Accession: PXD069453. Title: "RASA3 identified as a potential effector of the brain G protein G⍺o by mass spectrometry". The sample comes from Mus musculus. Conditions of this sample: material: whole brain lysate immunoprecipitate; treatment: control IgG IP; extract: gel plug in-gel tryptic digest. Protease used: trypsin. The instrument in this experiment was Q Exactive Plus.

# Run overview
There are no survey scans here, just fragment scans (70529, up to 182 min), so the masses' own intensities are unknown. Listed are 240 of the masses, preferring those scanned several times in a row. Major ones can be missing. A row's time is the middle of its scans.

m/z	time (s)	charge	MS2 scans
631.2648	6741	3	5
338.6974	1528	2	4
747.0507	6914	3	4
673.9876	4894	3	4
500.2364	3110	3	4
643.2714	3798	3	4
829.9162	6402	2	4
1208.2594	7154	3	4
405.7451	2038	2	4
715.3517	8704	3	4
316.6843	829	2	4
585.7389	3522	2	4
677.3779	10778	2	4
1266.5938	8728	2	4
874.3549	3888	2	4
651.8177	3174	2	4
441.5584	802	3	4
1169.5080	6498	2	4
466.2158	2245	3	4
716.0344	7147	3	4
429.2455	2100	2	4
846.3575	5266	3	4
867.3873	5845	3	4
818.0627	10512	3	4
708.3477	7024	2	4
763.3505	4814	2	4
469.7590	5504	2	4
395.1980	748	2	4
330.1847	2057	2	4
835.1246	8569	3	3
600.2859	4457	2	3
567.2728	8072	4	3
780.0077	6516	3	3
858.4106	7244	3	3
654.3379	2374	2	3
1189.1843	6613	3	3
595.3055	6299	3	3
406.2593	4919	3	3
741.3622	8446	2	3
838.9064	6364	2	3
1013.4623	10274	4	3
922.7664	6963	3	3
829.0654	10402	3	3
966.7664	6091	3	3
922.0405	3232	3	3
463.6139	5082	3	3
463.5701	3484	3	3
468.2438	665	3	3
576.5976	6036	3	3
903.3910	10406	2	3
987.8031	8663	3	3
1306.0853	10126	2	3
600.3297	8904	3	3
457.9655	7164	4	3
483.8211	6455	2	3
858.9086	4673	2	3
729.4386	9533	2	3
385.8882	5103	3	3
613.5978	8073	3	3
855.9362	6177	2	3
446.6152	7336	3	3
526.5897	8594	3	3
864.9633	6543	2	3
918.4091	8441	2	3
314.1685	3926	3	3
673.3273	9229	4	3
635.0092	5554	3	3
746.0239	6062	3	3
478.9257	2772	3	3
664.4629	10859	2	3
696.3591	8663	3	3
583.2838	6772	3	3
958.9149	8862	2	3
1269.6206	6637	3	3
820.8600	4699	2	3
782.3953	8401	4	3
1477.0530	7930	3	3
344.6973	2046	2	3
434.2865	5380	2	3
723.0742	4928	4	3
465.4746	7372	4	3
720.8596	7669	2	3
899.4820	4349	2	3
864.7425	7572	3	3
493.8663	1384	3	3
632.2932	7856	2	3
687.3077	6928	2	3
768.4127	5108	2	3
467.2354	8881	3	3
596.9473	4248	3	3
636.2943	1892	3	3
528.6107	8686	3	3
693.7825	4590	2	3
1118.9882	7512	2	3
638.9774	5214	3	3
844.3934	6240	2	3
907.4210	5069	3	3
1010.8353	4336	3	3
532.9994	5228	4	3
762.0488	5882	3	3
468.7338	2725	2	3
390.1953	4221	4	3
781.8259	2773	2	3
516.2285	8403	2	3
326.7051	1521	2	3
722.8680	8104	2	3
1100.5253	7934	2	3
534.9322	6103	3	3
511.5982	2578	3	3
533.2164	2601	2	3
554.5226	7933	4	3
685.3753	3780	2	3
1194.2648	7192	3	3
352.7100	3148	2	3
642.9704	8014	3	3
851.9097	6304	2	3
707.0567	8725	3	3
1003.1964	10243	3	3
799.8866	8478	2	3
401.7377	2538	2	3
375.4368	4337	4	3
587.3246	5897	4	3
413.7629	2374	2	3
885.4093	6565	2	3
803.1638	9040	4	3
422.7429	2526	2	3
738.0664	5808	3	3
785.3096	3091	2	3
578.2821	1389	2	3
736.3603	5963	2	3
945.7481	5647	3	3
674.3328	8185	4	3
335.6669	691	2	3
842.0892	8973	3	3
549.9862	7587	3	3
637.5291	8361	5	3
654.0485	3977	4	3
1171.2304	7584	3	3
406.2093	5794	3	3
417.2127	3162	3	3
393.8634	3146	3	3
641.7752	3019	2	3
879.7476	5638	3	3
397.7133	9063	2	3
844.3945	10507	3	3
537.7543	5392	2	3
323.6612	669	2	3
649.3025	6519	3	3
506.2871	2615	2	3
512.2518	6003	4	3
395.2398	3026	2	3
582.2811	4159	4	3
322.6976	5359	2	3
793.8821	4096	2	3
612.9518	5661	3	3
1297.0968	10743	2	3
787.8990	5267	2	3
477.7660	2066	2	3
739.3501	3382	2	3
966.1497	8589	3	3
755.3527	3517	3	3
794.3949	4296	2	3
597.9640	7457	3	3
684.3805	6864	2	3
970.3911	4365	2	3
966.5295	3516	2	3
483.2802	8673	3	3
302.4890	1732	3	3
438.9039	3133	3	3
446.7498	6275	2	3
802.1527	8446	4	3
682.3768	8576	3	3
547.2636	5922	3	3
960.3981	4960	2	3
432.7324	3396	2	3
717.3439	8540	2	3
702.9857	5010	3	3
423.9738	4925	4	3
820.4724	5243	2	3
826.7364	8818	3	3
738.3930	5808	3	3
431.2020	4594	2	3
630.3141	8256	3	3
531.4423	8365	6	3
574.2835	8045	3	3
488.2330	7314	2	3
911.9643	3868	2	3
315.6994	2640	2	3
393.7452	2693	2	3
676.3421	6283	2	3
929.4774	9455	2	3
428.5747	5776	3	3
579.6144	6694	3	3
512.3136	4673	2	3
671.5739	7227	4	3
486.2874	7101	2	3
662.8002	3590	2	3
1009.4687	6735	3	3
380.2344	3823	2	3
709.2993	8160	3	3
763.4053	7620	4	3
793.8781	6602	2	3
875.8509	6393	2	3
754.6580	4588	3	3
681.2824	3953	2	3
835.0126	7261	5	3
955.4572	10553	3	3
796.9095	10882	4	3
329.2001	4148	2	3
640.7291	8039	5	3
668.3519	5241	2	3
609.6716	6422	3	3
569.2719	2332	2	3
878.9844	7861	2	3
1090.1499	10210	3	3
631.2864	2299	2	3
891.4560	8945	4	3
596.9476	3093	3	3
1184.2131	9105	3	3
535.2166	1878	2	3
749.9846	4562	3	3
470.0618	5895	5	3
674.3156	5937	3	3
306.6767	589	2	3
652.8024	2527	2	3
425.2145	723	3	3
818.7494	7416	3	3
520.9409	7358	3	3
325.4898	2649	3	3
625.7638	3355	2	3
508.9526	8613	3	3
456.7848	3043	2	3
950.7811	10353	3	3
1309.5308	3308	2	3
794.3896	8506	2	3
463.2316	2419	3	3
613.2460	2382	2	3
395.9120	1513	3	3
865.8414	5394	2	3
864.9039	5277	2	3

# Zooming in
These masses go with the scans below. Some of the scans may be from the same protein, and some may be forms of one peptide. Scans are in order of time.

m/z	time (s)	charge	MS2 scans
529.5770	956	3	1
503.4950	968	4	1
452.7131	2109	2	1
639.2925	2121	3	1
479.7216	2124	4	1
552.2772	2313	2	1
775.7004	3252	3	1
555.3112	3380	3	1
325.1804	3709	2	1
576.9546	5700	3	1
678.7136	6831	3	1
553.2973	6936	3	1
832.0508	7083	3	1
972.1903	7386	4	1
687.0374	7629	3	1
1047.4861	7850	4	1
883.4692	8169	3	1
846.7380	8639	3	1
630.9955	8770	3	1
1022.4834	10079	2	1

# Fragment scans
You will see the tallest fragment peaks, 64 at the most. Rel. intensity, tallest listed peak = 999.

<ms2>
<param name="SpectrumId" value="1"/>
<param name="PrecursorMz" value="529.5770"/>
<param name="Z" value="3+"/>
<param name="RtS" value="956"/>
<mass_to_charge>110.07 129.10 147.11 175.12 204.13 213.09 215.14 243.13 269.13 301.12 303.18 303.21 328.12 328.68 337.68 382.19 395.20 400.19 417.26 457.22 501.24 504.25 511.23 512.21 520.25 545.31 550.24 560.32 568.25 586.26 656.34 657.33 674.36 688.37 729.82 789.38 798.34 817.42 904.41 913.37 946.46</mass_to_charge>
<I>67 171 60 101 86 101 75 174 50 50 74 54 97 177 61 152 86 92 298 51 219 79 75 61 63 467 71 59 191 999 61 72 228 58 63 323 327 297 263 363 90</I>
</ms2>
Fragment matches:
586.26: b5+
545.31: y4+
913.37: b8+
798.34: b7+
789.38: y6+
417.26: y3+
904.41: y7+
674.36: y5+
501.24: y8++
568.25: b5-H2O+
328.68: y5-H2O++
129.10: y1-H2O+
382.19: b3-H2O+
213.09: PD internal
328.12: PDD internal
400.19: b3+
395.20: y6++
511.23: b4-H2O+
657.33: y5-NH3+
512.21: b4-NH3+
337.68: y5++
656.34: y5-H2O+
147.11: y1+
303.21: y2+
457.22: RNEG internal
269.13: b2-NH3+
Peptide: ERNEGPDDEQNRK
ID confidence: very high, 99%

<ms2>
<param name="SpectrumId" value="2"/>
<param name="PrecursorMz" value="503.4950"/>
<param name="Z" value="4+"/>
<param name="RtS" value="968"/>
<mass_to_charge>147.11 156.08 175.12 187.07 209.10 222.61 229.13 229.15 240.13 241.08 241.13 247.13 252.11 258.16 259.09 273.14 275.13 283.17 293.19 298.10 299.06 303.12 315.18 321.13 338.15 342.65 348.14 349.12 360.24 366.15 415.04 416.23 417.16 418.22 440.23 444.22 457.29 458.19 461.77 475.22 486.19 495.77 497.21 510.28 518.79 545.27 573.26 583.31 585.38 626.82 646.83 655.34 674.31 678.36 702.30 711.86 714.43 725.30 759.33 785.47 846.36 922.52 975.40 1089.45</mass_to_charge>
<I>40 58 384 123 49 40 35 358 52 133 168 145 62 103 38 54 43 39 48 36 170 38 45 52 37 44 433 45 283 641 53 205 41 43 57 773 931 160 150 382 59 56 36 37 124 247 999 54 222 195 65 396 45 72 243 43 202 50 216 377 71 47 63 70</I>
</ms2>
Fragment matches:
573.26: b5+
457.29: y4+
444.22: b4+
655.34: y12++
175.12: y1+
785.47: y7+
229.15: y4++
360.24: y3+
545.27: a5+
702.30: b6+
585.38: y5+
759.33: b7+
416.23: a4+
626.82: y11++
241.13: b2-NH3+
461.77: y8++
241.08: EE-H2O internal
518.79: y9++
187.07: GE internal
258.16: b2+
846.36: b8+
1089.45: b10+
646.83: y12-NH3++
975.40: b9+
252.11: NH internal
583.31: y10++
209.10: HA internal
293.19: y5++
922.52: y8+
674.31: a6+
315.18: b3+
342.65: b6-H2O++
418.22: y11+++
222.61: b4++
283.17: KPG internal
259.09: EE internal
338.15: HAE internal
510.28: y9-NH3++
Peptide: TRGEEEGSENHAEKPGKR
ID confidence: very high, 99%

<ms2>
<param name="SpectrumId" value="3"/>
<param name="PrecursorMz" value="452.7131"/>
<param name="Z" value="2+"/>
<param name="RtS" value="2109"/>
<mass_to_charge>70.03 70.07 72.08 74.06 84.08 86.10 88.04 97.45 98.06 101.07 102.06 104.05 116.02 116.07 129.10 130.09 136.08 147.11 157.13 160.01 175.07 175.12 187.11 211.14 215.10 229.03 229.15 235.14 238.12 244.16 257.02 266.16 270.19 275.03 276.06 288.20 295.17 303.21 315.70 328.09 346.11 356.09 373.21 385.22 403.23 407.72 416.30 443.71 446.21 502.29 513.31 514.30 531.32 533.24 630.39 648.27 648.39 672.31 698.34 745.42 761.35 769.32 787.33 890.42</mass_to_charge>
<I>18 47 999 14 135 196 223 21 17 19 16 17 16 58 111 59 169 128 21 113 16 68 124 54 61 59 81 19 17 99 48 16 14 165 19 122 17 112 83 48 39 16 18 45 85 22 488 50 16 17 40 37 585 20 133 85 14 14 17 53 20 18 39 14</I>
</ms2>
Fragment matches:
88.04: Imm-D
86.10: Imm-L/I
288.20: y2+
403.23: y3+
175.12: y1+
70.07: Imm-P
385.22: y3-H2O+
175.07: b2+
270.19: y2-H2O+
Peptide: SSGDGPDLR at M+1
ID confidence: very low, 30%

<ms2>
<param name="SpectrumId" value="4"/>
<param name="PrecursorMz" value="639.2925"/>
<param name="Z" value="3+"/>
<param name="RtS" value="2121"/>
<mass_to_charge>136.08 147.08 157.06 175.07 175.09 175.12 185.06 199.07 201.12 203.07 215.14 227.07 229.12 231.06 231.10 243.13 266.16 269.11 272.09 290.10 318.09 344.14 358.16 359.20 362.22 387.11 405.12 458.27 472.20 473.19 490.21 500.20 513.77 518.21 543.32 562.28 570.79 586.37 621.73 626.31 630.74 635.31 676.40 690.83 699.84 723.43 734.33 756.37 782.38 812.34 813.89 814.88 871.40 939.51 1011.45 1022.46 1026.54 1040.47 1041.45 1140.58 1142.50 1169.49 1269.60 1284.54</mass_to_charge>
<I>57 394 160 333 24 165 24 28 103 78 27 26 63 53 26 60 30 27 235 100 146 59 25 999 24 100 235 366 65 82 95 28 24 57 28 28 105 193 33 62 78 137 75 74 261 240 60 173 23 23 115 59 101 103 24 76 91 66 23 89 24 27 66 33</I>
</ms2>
Fragment matches:
359.20: y3+
147.08: a2+
458.27: y4+
175.07: b2+
699.84: y12++
723.43: y6+
272.09: b3-H2O+
405.12: b4+
586.37: y5+
756.37: y13++
175.12: y1+
157.06: b2-H2O+
318.09: SDD internal
635.31: y11++
813.89: y14++
570.79: y10++
201.12: DL-CO internal
939.51: y8+
871.40: y15++
290.10: b3+
387.11: b4-H2O+
490.21: a5+
1026.54: y9+
1140.58: y10+
473.19: DDLE internal
203.07: SD internal
690.83: y12-H2O++
229.12: DL internal
626.31: y11-H2O++
243.13: LE internal
344.14: DDL internal
518.21: b5+
231.06: DD internal
266.16: HK internal
500.20: b5-H2O+
562.28: y10-NH3++
215.14: LE-CO internal
358.16: DLE internal
362.22: y6++
185.06: SD-H2O internal
513.77: y9++
Peptide: SSDDLEENSSEHKVPSR
ID confidence: very high, 99%

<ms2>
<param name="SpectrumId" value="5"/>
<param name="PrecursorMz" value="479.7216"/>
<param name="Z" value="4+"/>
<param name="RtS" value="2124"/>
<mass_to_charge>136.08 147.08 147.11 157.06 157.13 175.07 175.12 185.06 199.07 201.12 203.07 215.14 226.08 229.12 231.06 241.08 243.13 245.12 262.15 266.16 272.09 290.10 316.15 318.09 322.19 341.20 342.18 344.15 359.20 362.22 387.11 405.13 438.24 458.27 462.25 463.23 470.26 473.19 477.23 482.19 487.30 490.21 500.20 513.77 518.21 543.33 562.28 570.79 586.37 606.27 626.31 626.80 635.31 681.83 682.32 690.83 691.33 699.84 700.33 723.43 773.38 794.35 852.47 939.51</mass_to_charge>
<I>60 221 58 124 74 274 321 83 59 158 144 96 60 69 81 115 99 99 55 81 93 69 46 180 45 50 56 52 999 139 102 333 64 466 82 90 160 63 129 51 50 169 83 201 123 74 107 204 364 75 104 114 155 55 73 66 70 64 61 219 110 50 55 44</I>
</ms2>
Same neutral mass as scan 4, at another charge and at about the same time. The peaks in common include that scan's y5+, y6+, y6++, y8+, y9++, y10++, y11++ and y12++.
Fragment matches:
359.20: y3+
458.27: y4+
586.37: y5+
405.13: b4+
175.12: y1+
175.07: b2+
147.08: a2+
723.43: y6+
570.79: y10++
513.77: y9++
318.09: SDD internal
490.21: a5+
470.26: y8++
201.12: DL-CO internal
635.31: y11++
203.07: SD internal
362.22: y6++
157.06: b2-H2O+
518.21: b5+
626.80: y11-NH3++
562.28: y10-NH3++
626.31: y11-H2O++
387.11: b4-H2O+
243.13: LE internal
245.12: y2-NH3+
215.14: LE-CO internal
272.09: b3-H2O+
500.20: b5-H2O+
185.06: SD-H2O internal
231.06: DD internal
266.16: HK internal
691.33: y12-NH3++
229.12: DL internal
290.10: b3+
690.83: y12-H2O++
699.84: y12++
473.19: DDLE internal
342.18: y3-NH3+
262.15: y2+
852.47: y7+
344.15: DDL internal
341.20: y3-H2O+
939.51: y8+
Peptide: SSDDLEENSSEHKVPSR
ID confidence: very high, 99%

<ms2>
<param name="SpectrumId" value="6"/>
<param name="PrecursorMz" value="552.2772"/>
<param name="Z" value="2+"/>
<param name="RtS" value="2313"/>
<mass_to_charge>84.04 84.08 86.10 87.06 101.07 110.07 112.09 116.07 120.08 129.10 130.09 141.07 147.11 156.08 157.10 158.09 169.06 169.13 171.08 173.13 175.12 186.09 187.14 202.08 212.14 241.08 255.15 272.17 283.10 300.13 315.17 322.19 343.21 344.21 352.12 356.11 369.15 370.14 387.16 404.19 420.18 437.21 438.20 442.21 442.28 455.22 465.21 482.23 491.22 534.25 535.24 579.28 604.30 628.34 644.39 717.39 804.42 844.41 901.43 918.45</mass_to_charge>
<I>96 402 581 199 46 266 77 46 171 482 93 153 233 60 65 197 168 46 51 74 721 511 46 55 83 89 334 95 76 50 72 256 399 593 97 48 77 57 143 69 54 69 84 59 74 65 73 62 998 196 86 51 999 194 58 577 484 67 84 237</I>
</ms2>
Fragment matches:
604.30: y5+
491.22: y4+
175.12: y1+
86.10: Imm-L/I
717.39: y6+
186.09: b2+
804.42: y7+
87.06: Imm-N
158.09: a2+
169.06: b2-NH3+
387.16: b4+
901.43: y8-NH3+
112.09: Imm-R-NH3
369.15: b4-H2O+
283.10: b3-NH3+
315.17: NSL internal
404.19: y3+
370.14: b4-NH3+
202.08: NS internal
300.13: b3+
Peptide: ANNSLISNDR
ID confidence: very high, 99%

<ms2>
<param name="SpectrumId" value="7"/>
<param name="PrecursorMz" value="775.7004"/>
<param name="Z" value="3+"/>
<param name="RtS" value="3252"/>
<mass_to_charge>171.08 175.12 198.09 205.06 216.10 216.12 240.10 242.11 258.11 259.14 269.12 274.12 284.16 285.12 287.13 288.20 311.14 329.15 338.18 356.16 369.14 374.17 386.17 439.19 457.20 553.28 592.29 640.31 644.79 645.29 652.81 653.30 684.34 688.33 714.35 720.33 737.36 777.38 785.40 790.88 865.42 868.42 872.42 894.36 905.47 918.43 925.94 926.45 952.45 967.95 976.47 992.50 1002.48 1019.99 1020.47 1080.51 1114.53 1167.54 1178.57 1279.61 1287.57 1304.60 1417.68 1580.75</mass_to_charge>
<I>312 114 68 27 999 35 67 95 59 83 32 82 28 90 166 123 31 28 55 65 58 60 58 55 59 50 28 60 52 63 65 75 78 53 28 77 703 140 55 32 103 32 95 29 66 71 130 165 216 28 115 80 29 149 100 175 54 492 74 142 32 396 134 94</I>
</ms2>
Fragment matches:
216.10: b3+
737.36: y6+
1167.54: y10+
1304.60: y11+
952.45: y8+
1080.51: y9+
287.13: b4+
926.45: y17++ isotope
1019.99: y19++
1417.68: y12+
925.94: y17++
976.47: y18++
175.12: y1+
865.42: y7+
1580.75: y13+
259.14: a4+
720.33: y6-NH3+
653.30: y11++ isotope
198.09: b3-H2O+
652.81: y11++
356.16: b5-H2O+
374.17: b5+
640.31: y5+
457.20: b6-H2O+
338.18: y2+
553.28: y4+
790.88: y13++
1287.57: y11-NH3+
269.12: b4-H2O+
967.95: y18-NH3++
Peptide: SGAASTGGGVYLHSQSQPSSQYR
ID confidence: very high, 99%

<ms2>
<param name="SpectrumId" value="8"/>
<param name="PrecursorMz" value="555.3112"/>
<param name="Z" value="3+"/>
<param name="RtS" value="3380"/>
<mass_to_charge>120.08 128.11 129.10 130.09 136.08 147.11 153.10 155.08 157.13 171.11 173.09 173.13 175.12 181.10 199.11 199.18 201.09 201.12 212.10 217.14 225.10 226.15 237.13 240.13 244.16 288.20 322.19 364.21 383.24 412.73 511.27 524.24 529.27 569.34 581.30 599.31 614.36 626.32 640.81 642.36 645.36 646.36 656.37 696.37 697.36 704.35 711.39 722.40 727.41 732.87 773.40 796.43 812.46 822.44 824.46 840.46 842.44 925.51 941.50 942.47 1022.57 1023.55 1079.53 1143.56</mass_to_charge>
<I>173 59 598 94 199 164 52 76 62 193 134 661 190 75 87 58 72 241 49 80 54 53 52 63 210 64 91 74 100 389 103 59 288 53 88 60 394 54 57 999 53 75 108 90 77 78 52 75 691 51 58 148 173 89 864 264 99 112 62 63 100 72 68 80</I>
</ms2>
Fragment matches:
642.36: b6+
824.46: y7+
727.41: y6+
173.13: SL-CO internal
129.10: y1-H2O+
614.36: a6+
412.73: y7++
529.27: b5+
840.46: b8+
201.12: SL internal
244.16: y2+
171.11: TP-CO internal
812.46: a8+
147.11: y1+
925.51: y8+
511.27: b5-H2O+
130.09: y1-NH3+
822.44: b8-H2O+
581.30: PPTRE internal
199.11: TP internal
181.10: TP-H2O internal
646.36: b12++
364.21: y6++
226.15: y2-H2O+
Peptide: SRTPSLPTPPTREPK
ID confidence: very high, 99%

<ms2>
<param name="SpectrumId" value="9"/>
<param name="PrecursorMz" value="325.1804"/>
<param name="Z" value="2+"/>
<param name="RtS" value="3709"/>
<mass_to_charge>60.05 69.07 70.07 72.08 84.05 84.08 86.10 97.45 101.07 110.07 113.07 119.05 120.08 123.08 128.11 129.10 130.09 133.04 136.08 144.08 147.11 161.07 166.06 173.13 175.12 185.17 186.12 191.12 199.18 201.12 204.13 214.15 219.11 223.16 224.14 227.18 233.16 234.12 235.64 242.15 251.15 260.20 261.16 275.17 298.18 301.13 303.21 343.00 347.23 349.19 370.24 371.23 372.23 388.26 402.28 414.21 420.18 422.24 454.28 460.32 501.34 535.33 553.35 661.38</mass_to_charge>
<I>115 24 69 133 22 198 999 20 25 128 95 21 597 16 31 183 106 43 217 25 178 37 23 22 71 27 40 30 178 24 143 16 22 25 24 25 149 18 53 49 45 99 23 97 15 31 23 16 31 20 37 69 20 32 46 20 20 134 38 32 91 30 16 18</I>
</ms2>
Fragment matches: no ion series assigned
Peptide: no peptide assigned

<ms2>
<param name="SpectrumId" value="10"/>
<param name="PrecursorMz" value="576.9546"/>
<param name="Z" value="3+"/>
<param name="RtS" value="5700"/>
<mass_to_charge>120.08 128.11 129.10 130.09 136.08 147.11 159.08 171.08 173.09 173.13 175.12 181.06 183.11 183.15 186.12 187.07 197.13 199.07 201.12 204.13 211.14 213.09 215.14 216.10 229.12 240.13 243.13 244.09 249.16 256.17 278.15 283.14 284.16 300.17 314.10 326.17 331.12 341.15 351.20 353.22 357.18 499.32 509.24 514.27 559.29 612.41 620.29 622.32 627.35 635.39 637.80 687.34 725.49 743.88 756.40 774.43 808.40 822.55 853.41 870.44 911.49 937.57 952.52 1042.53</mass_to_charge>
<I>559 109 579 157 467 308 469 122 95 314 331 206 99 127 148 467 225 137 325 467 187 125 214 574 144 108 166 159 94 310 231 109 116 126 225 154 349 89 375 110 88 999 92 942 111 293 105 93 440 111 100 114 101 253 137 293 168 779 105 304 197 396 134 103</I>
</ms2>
Fragment matches:
514.27: y5+
120.08: Imm-F
159.08: a2+
187.07: b2+
627.35: y6+
175.12: y1+
774.43: y7+
911.49: y8+
687.34: b7+
283.14: PGQ internal
1042.53: y9+
341.15: b4-H2O+
Peptide: DAATVTQMHFLPGQGR
ID confidence: high, 90%

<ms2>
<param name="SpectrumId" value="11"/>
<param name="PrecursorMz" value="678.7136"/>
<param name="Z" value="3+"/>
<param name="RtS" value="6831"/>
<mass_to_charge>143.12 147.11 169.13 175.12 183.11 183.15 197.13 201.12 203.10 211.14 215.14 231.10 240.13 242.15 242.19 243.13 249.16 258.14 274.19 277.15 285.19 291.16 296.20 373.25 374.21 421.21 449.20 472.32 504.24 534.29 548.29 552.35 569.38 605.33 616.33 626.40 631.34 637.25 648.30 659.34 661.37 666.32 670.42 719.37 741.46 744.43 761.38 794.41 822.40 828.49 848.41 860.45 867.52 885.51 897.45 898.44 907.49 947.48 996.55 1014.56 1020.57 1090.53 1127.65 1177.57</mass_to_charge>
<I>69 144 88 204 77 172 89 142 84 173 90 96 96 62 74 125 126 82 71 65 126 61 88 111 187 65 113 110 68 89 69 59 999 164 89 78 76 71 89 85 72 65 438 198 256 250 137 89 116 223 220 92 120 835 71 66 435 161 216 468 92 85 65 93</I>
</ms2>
Fragment matches:
569.38: y5+
885.51: y9+
1014.56: y10+
670.42: y6+
907.49: b7+
741.46: y7+
744.43: b6+
828.49: y8+
996.55: y10-H2O+
175.12: y1+
374.21: YPL internal
211.14: PL internal
183.15: PL-CO internal
249.16: LY-CO internal
285.19: y5++
243.13: IE internal
373.25: y3+
472.32: y4+
1020.57: b8+
215.14: IE-CO internal
534.29: b4+
616.33: PLYIE internal
197.13: PV internal
296.20: PVV internal
169.13: PV-CO internal
631.34: b5+
242.19: b2+
274.19: y2+
421.21: KEY internal
277.15: LY internal
552.35: y5-NH3+
Peptide: IKEYPLYIEGSATPVVVR
ID confidence: very high, 99%
Probable second peptide in the scan: EKGADFLVTEVENGGSLGSK, charge 3, m/z 679.67; its peaks: y1+ 147.11, b2+ 258.14, y3+ 291.16, y7+ 605.33, b6+ 648.30, y8+ 719.37, y9+ 848.41, b8+ 860.45, y10+ 947.48, b10+ 1090.53, y12+ 1177.57

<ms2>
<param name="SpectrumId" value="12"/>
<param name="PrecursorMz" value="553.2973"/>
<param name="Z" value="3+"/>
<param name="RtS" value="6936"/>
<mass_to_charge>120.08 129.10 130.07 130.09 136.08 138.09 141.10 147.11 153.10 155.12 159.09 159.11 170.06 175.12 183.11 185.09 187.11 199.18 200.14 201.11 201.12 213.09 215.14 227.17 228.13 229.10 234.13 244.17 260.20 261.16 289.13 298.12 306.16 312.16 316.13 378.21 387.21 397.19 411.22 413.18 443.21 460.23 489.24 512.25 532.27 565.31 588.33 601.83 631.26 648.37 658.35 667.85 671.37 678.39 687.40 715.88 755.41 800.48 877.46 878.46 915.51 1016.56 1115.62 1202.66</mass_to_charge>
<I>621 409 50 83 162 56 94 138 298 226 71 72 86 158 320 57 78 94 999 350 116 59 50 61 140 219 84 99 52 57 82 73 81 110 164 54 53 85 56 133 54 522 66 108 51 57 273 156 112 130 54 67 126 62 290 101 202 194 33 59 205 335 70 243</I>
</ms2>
Fragment matches:
200.14: a2+
460.23: y4+
201.11: PM-CO internal
1016.56: y9+
183.11: VT-H2O internal
687.40: y6+
588.33: y5+
1202.66: y11+
229.10: PM internal
915.51: y8+
800.48: y7+
316.13: PMS internal
175.12: y1+
601.83: y11++
228.13: b2+
201.12: VT internal
715.88: y13++
289.13: y2-NH3+
306.16: y2+
187.11: SV internal
298.12: PMS-H2O internal
159.11: SV-CO internal
1115.62: y10+
667.85: b13-H2O++
443.21: y4-NH3+
Peptide: NLPMSVTDIVKPGMR
ID confidence: very high, 99%

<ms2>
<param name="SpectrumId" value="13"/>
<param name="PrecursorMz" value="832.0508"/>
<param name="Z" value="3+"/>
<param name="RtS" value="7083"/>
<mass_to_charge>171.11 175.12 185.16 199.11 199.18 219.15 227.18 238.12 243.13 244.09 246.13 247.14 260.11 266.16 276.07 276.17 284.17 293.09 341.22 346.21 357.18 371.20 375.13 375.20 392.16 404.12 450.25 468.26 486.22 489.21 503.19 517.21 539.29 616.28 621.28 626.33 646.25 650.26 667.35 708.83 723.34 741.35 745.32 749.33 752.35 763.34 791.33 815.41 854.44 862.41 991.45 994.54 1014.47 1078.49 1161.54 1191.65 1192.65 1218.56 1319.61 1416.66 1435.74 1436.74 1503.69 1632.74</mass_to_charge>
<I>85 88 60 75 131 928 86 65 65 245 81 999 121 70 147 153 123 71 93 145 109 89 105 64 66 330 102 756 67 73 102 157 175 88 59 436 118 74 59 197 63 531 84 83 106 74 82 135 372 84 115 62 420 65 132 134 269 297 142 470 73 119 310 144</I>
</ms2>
Fragment matches:
247.14: b2+
219.15: a2+
468.26: y4+
741.35: y7+
1416.66: y13+
626.33: y6+
1014.47: y9+
854.44: y8+
404.12: C(cam)DQ internal
1503.69: y14+
1218.56: y11+
244.09: DQ internal
708.83: y13++
539.29: y5+
517.21: C(cam)DQL internal
276.07: C(cam)D internal
346.21: b3+
1632.74: y15+
1319.61: y12+
1161.54: y10+
284.17: y2+
260.11: VC(cam) internal
991.45: b8+
357.18: DQL internal
752.35: y14++
375.13: VC(cam)D internal
450.25: y4-H2O+
503.19: VC(cam)DQ internal
171.11: PT-CO internal
862.41: b7+
749.33: b6+
199.11: PT internal
266.16: y2-H2O+
486.22: DQLE internal
243.13: LE internal
1078.49: b9+
723.34: y7-H2O+
621.28: b5+
Peptide: VFVC(cam)DQLESPTGFC(cam)LDSAPSHK
ID confidence: very high, 99%

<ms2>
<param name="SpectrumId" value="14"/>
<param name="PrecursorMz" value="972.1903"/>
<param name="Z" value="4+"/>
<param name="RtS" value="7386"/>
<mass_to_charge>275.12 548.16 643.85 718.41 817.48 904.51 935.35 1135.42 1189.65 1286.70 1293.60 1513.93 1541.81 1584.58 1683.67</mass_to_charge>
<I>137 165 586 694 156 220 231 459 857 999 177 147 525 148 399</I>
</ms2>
Fragment matches:
1286.70: y12+
1189.65: y11+
718.41: y6+
643.85: y12++
1541.81: y15+
1135.42: b10+
1683.67: b16+
935.35: b8+
904.51: y8+
548.16: C(cam)EEE internal
817.48: y7+
275.12: b2+
Peptide: HHSEEEGEAESGFSAVC(cam)EEEIPSAPPSTSVSLETLR at M+1
ID confidence: high, 90%

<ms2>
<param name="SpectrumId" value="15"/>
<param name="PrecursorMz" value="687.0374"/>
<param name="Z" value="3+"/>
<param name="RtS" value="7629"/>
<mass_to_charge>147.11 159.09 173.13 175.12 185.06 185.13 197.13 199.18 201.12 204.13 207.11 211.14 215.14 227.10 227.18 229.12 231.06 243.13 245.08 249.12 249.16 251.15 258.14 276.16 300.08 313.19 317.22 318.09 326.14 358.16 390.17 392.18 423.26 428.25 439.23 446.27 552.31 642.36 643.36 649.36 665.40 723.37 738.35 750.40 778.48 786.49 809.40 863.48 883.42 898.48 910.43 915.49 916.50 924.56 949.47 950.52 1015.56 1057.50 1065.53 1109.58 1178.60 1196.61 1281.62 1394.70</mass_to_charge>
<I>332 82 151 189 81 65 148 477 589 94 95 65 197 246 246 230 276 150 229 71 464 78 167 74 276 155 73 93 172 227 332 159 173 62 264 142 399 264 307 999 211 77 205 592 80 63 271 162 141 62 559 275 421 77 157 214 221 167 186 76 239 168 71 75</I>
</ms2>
Fragment matches:
649.36: y5+
750.40: y6+
199.18: a2+
552.31: b5+
390.17: PEY internal
147.11: y1+
439.23: LSTH internal
227.18: b2+
1178.60: b11-H2O+
950.52: y8+
665.40: b6+
423.26: y3+
326.14: STH internal
1196.61: b11+
863.48: y7+
778.48: b7+
1109.58: b10+
1394.70: y12+
1281.62: y11+
Peptide: ILSTHLLESDSLTPEYLK
ID confidence: very high, 99%

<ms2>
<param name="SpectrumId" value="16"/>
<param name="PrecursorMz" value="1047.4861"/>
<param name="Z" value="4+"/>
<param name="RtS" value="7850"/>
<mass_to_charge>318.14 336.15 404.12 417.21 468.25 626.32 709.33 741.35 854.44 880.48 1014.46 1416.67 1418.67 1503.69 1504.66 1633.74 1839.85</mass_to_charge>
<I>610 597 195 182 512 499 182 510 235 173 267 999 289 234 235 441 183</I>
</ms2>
Fragment matches:
1416.67: y13+
318.14: b3-H2O+
336.15: b3+
468.25: y4+
741.35: y7+
626.32: y6+
1014.46: y9+
854.44: y8+
1503.69: y14+
404.12: C(cam)DQ internal
417.21: b4-H2O+
Peptide: AYTVNQETSYPPPDKVFVC(cam)DQLESPTGFC(cam)LDSAPSHK at M+2
ID confidence: low, 50%
Other possibilities: AYTVN(deam)QETSYPPPDKVFVC(cam)DQLESPTGFC(cam)LDSAPSHK at M+1 (very low, 10%)

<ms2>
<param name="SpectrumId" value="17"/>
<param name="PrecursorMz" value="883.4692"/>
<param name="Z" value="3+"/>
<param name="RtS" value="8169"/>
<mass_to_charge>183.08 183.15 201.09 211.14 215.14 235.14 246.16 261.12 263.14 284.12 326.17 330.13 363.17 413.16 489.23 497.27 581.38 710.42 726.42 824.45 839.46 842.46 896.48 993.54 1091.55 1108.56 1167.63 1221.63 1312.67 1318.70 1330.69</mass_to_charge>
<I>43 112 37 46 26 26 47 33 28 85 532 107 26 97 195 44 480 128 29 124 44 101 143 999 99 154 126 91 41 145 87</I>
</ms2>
Fragment matches:
993.54: y9+
326.17: PVE internal
581.38: y5+
489.23: PVEY internal
1108.56: y10+
1318.70: y12+
896.48: y8+
710.42: y6+
1167.63: b11+
824.45: b8-H2O+
183.15: LP-CO internal
330.13: b3+
842.46: b8+
413.16: PGEE internal
1330.69: b12+
284.12: PGE internal
211.14: LP internal
839.46: y7+
497.27: y9++
183.08: b2-H2O+
1312.67: b12-H2O+
201.09: b2+
261.12: YP internal
215.14: LT internal
Peptide: EAELTGKLPVEYPLDPGEEPPIVR
ID confidence: very high, 99%

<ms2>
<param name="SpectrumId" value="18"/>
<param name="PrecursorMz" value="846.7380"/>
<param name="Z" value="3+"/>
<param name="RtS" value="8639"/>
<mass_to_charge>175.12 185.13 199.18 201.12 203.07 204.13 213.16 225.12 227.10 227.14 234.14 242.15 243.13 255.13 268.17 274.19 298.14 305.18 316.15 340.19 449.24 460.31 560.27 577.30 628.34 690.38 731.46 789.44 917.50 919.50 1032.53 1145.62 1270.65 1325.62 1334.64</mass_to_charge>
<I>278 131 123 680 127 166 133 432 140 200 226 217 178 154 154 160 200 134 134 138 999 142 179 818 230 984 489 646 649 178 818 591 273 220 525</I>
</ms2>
Fragment matches:
449.24: y5+
690.38: y7+
577.30: y6+
1032.53: y10+
201.12: b2+
917.50: y9+
789.44: y8+
1145.62: y11+
225.12: y5++
242.15: LQ internal
298.14: b3-H2O+
560.27: y6-NH3+
243.13: EI internal
204.13: y2+
305.18: y3+
316.15: b3+
213.16: VL internal
203.07: SD internal
Peptide: LSDSSTEFM(ox)HEIIDQVLQGSTGK
ID confidence: very high, 99%

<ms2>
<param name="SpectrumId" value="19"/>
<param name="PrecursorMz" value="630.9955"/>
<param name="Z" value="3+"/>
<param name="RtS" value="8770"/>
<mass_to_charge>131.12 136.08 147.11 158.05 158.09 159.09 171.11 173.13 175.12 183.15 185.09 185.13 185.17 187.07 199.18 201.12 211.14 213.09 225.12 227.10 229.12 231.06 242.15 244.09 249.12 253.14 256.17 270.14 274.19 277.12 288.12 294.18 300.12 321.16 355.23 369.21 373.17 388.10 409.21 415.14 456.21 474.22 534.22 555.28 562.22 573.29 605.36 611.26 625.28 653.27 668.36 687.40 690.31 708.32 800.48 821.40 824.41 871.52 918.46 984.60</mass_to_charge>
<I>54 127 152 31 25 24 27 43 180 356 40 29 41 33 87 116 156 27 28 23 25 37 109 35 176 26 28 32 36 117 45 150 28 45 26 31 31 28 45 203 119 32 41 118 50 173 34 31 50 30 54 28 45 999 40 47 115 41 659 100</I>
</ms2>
Fragment matches:
708.32: y6+
918.46: y8+
183.15: IP-CO internal
415.14: PSDD internal
573.29: b6+
211.14: IP internal
147.11: y1+
294.18: y2+
456.21: b5-H2O+
555.28: b6-H2O+
201.12: LS internal
668.36: b7-H2O+
562.22: PSDDF internal
625.28: PLPSDD internal
821.40: y7+
288.12: b3+
690.31: y6-H2O+
409.21: y3+
173.13: LS-CO internal
185.09: PS internal
231.06: DD internal
187.07: GE internal
474.22: b5+
611.26: y5+
373.17: GESV internal
300.12: PSD internal
Peptide: TGESVVLSSIPLPSDDFK
ID confidence: very high, 99%

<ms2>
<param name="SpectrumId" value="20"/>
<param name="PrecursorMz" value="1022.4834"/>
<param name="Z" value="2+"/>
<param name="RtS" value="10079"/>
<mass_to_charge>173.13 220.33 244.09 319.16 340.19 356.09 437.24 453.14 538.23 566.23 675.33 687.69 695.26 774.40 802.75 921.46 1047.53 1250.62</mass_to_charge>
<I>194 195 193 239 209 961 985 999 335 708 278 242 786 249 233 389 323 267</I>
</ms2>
Fragment matches:
453.14: b4+
437.24: PPLE internal
356.09: b3+
695.26: b6+
566.23: b5+
921.46: y8+
675.33: y6+
1250.62: y11+
774.40: y7+
319.16: y3+
340.19: PLE internal
244.09: QD internal
Peptide: C(pyrocam)DPPLEVTDLFVDIQDGK
ID confidence: moderate, 70%

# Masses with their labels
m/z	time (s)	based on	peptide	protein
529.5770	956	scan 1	ERNEGPDDEQNRK	Palmd
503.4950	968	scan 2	TRGEEEGSENHAEKPGKR	Clmn
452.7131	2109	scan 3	SSGDGPDLR at M+1 (only a guess)	Nos1, if the peptide is right
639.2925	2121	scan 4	SSDDLEENSSEHKVPSR	Clmn
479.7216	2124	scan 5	SSDDLEENSSEHKVPSR	Clmn
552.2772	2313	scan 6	ANNSLISNDR	Nos1
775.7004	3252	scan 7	SGAASTGGGVYLHSQSQPSSQYR	Frmd4a
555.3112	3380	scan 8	SRTPSLPTPPTREPK	Mapt
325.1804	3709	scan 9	unknown	-
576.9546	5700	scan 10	DAATVTQMHFLPGQGR	Llgl1
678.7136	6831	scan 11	IKEYPLYIEGSATPVVVR	Frmd4a
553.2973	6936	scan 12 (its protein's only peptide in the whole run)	NLPMSVTDIVKPGMR	Dnajb4 (rests on one peptide)
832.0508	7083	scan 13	VFVC(cam)DQLESPTGFC(cam)LDSAPSHK	Clmn
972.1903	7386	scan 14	HHSEEEGEAESGFSAVC(cam)EEEIPSAPPSTSVSLETLR at M+1	Clmn
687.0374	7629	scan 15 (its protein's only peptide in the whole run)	ILSTHLLESDSLTPEYLK	Clock (rests on one peptide)
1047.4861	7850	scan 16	AYTVNQETSYPPPDKVFVC(cam)DQLESPTGFC(cam)LDSAPSHK at M+2 (only a guess)	Clmn, if the peptide is right
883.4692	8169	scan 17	EAELTGKLPVEYPLDPGEEPPIVR	Frmd4a
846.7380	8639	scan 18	LSDSSTEFM(ox)HEIIDQVLQGSTGK	Clmn
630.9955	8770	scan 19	TGESVVLSSIPLPSDDFK	Palmd
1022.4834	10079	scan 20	C(pyrocam)DPPLEVTDLFVDIQDGK (uncertain)	Clmn, if the peptide is right

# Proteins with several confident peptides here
- Scans 1 and 19: 2 peptides of Palmdelphin (Palmd, Q9JHU2). These scans cover residues 158-170 and 185-202 of its 551 residues.
- Scans 2, 4, 5, 13, 14 and 18: 5 peptides of Calmin (Clmn, Q8C5W0). These scans cover residues 350-394, 600-617, 677-712 and 905-921 of its 1052 residues. Scans 16 and 20 may belong here too.
- Scans 7, 11 and 17: 3 peptides of FERM domain-containing protein 4A (Frmd4a, Q8BIE6). These scans cover residues 401-424 and 793-833 of its 1020 residues.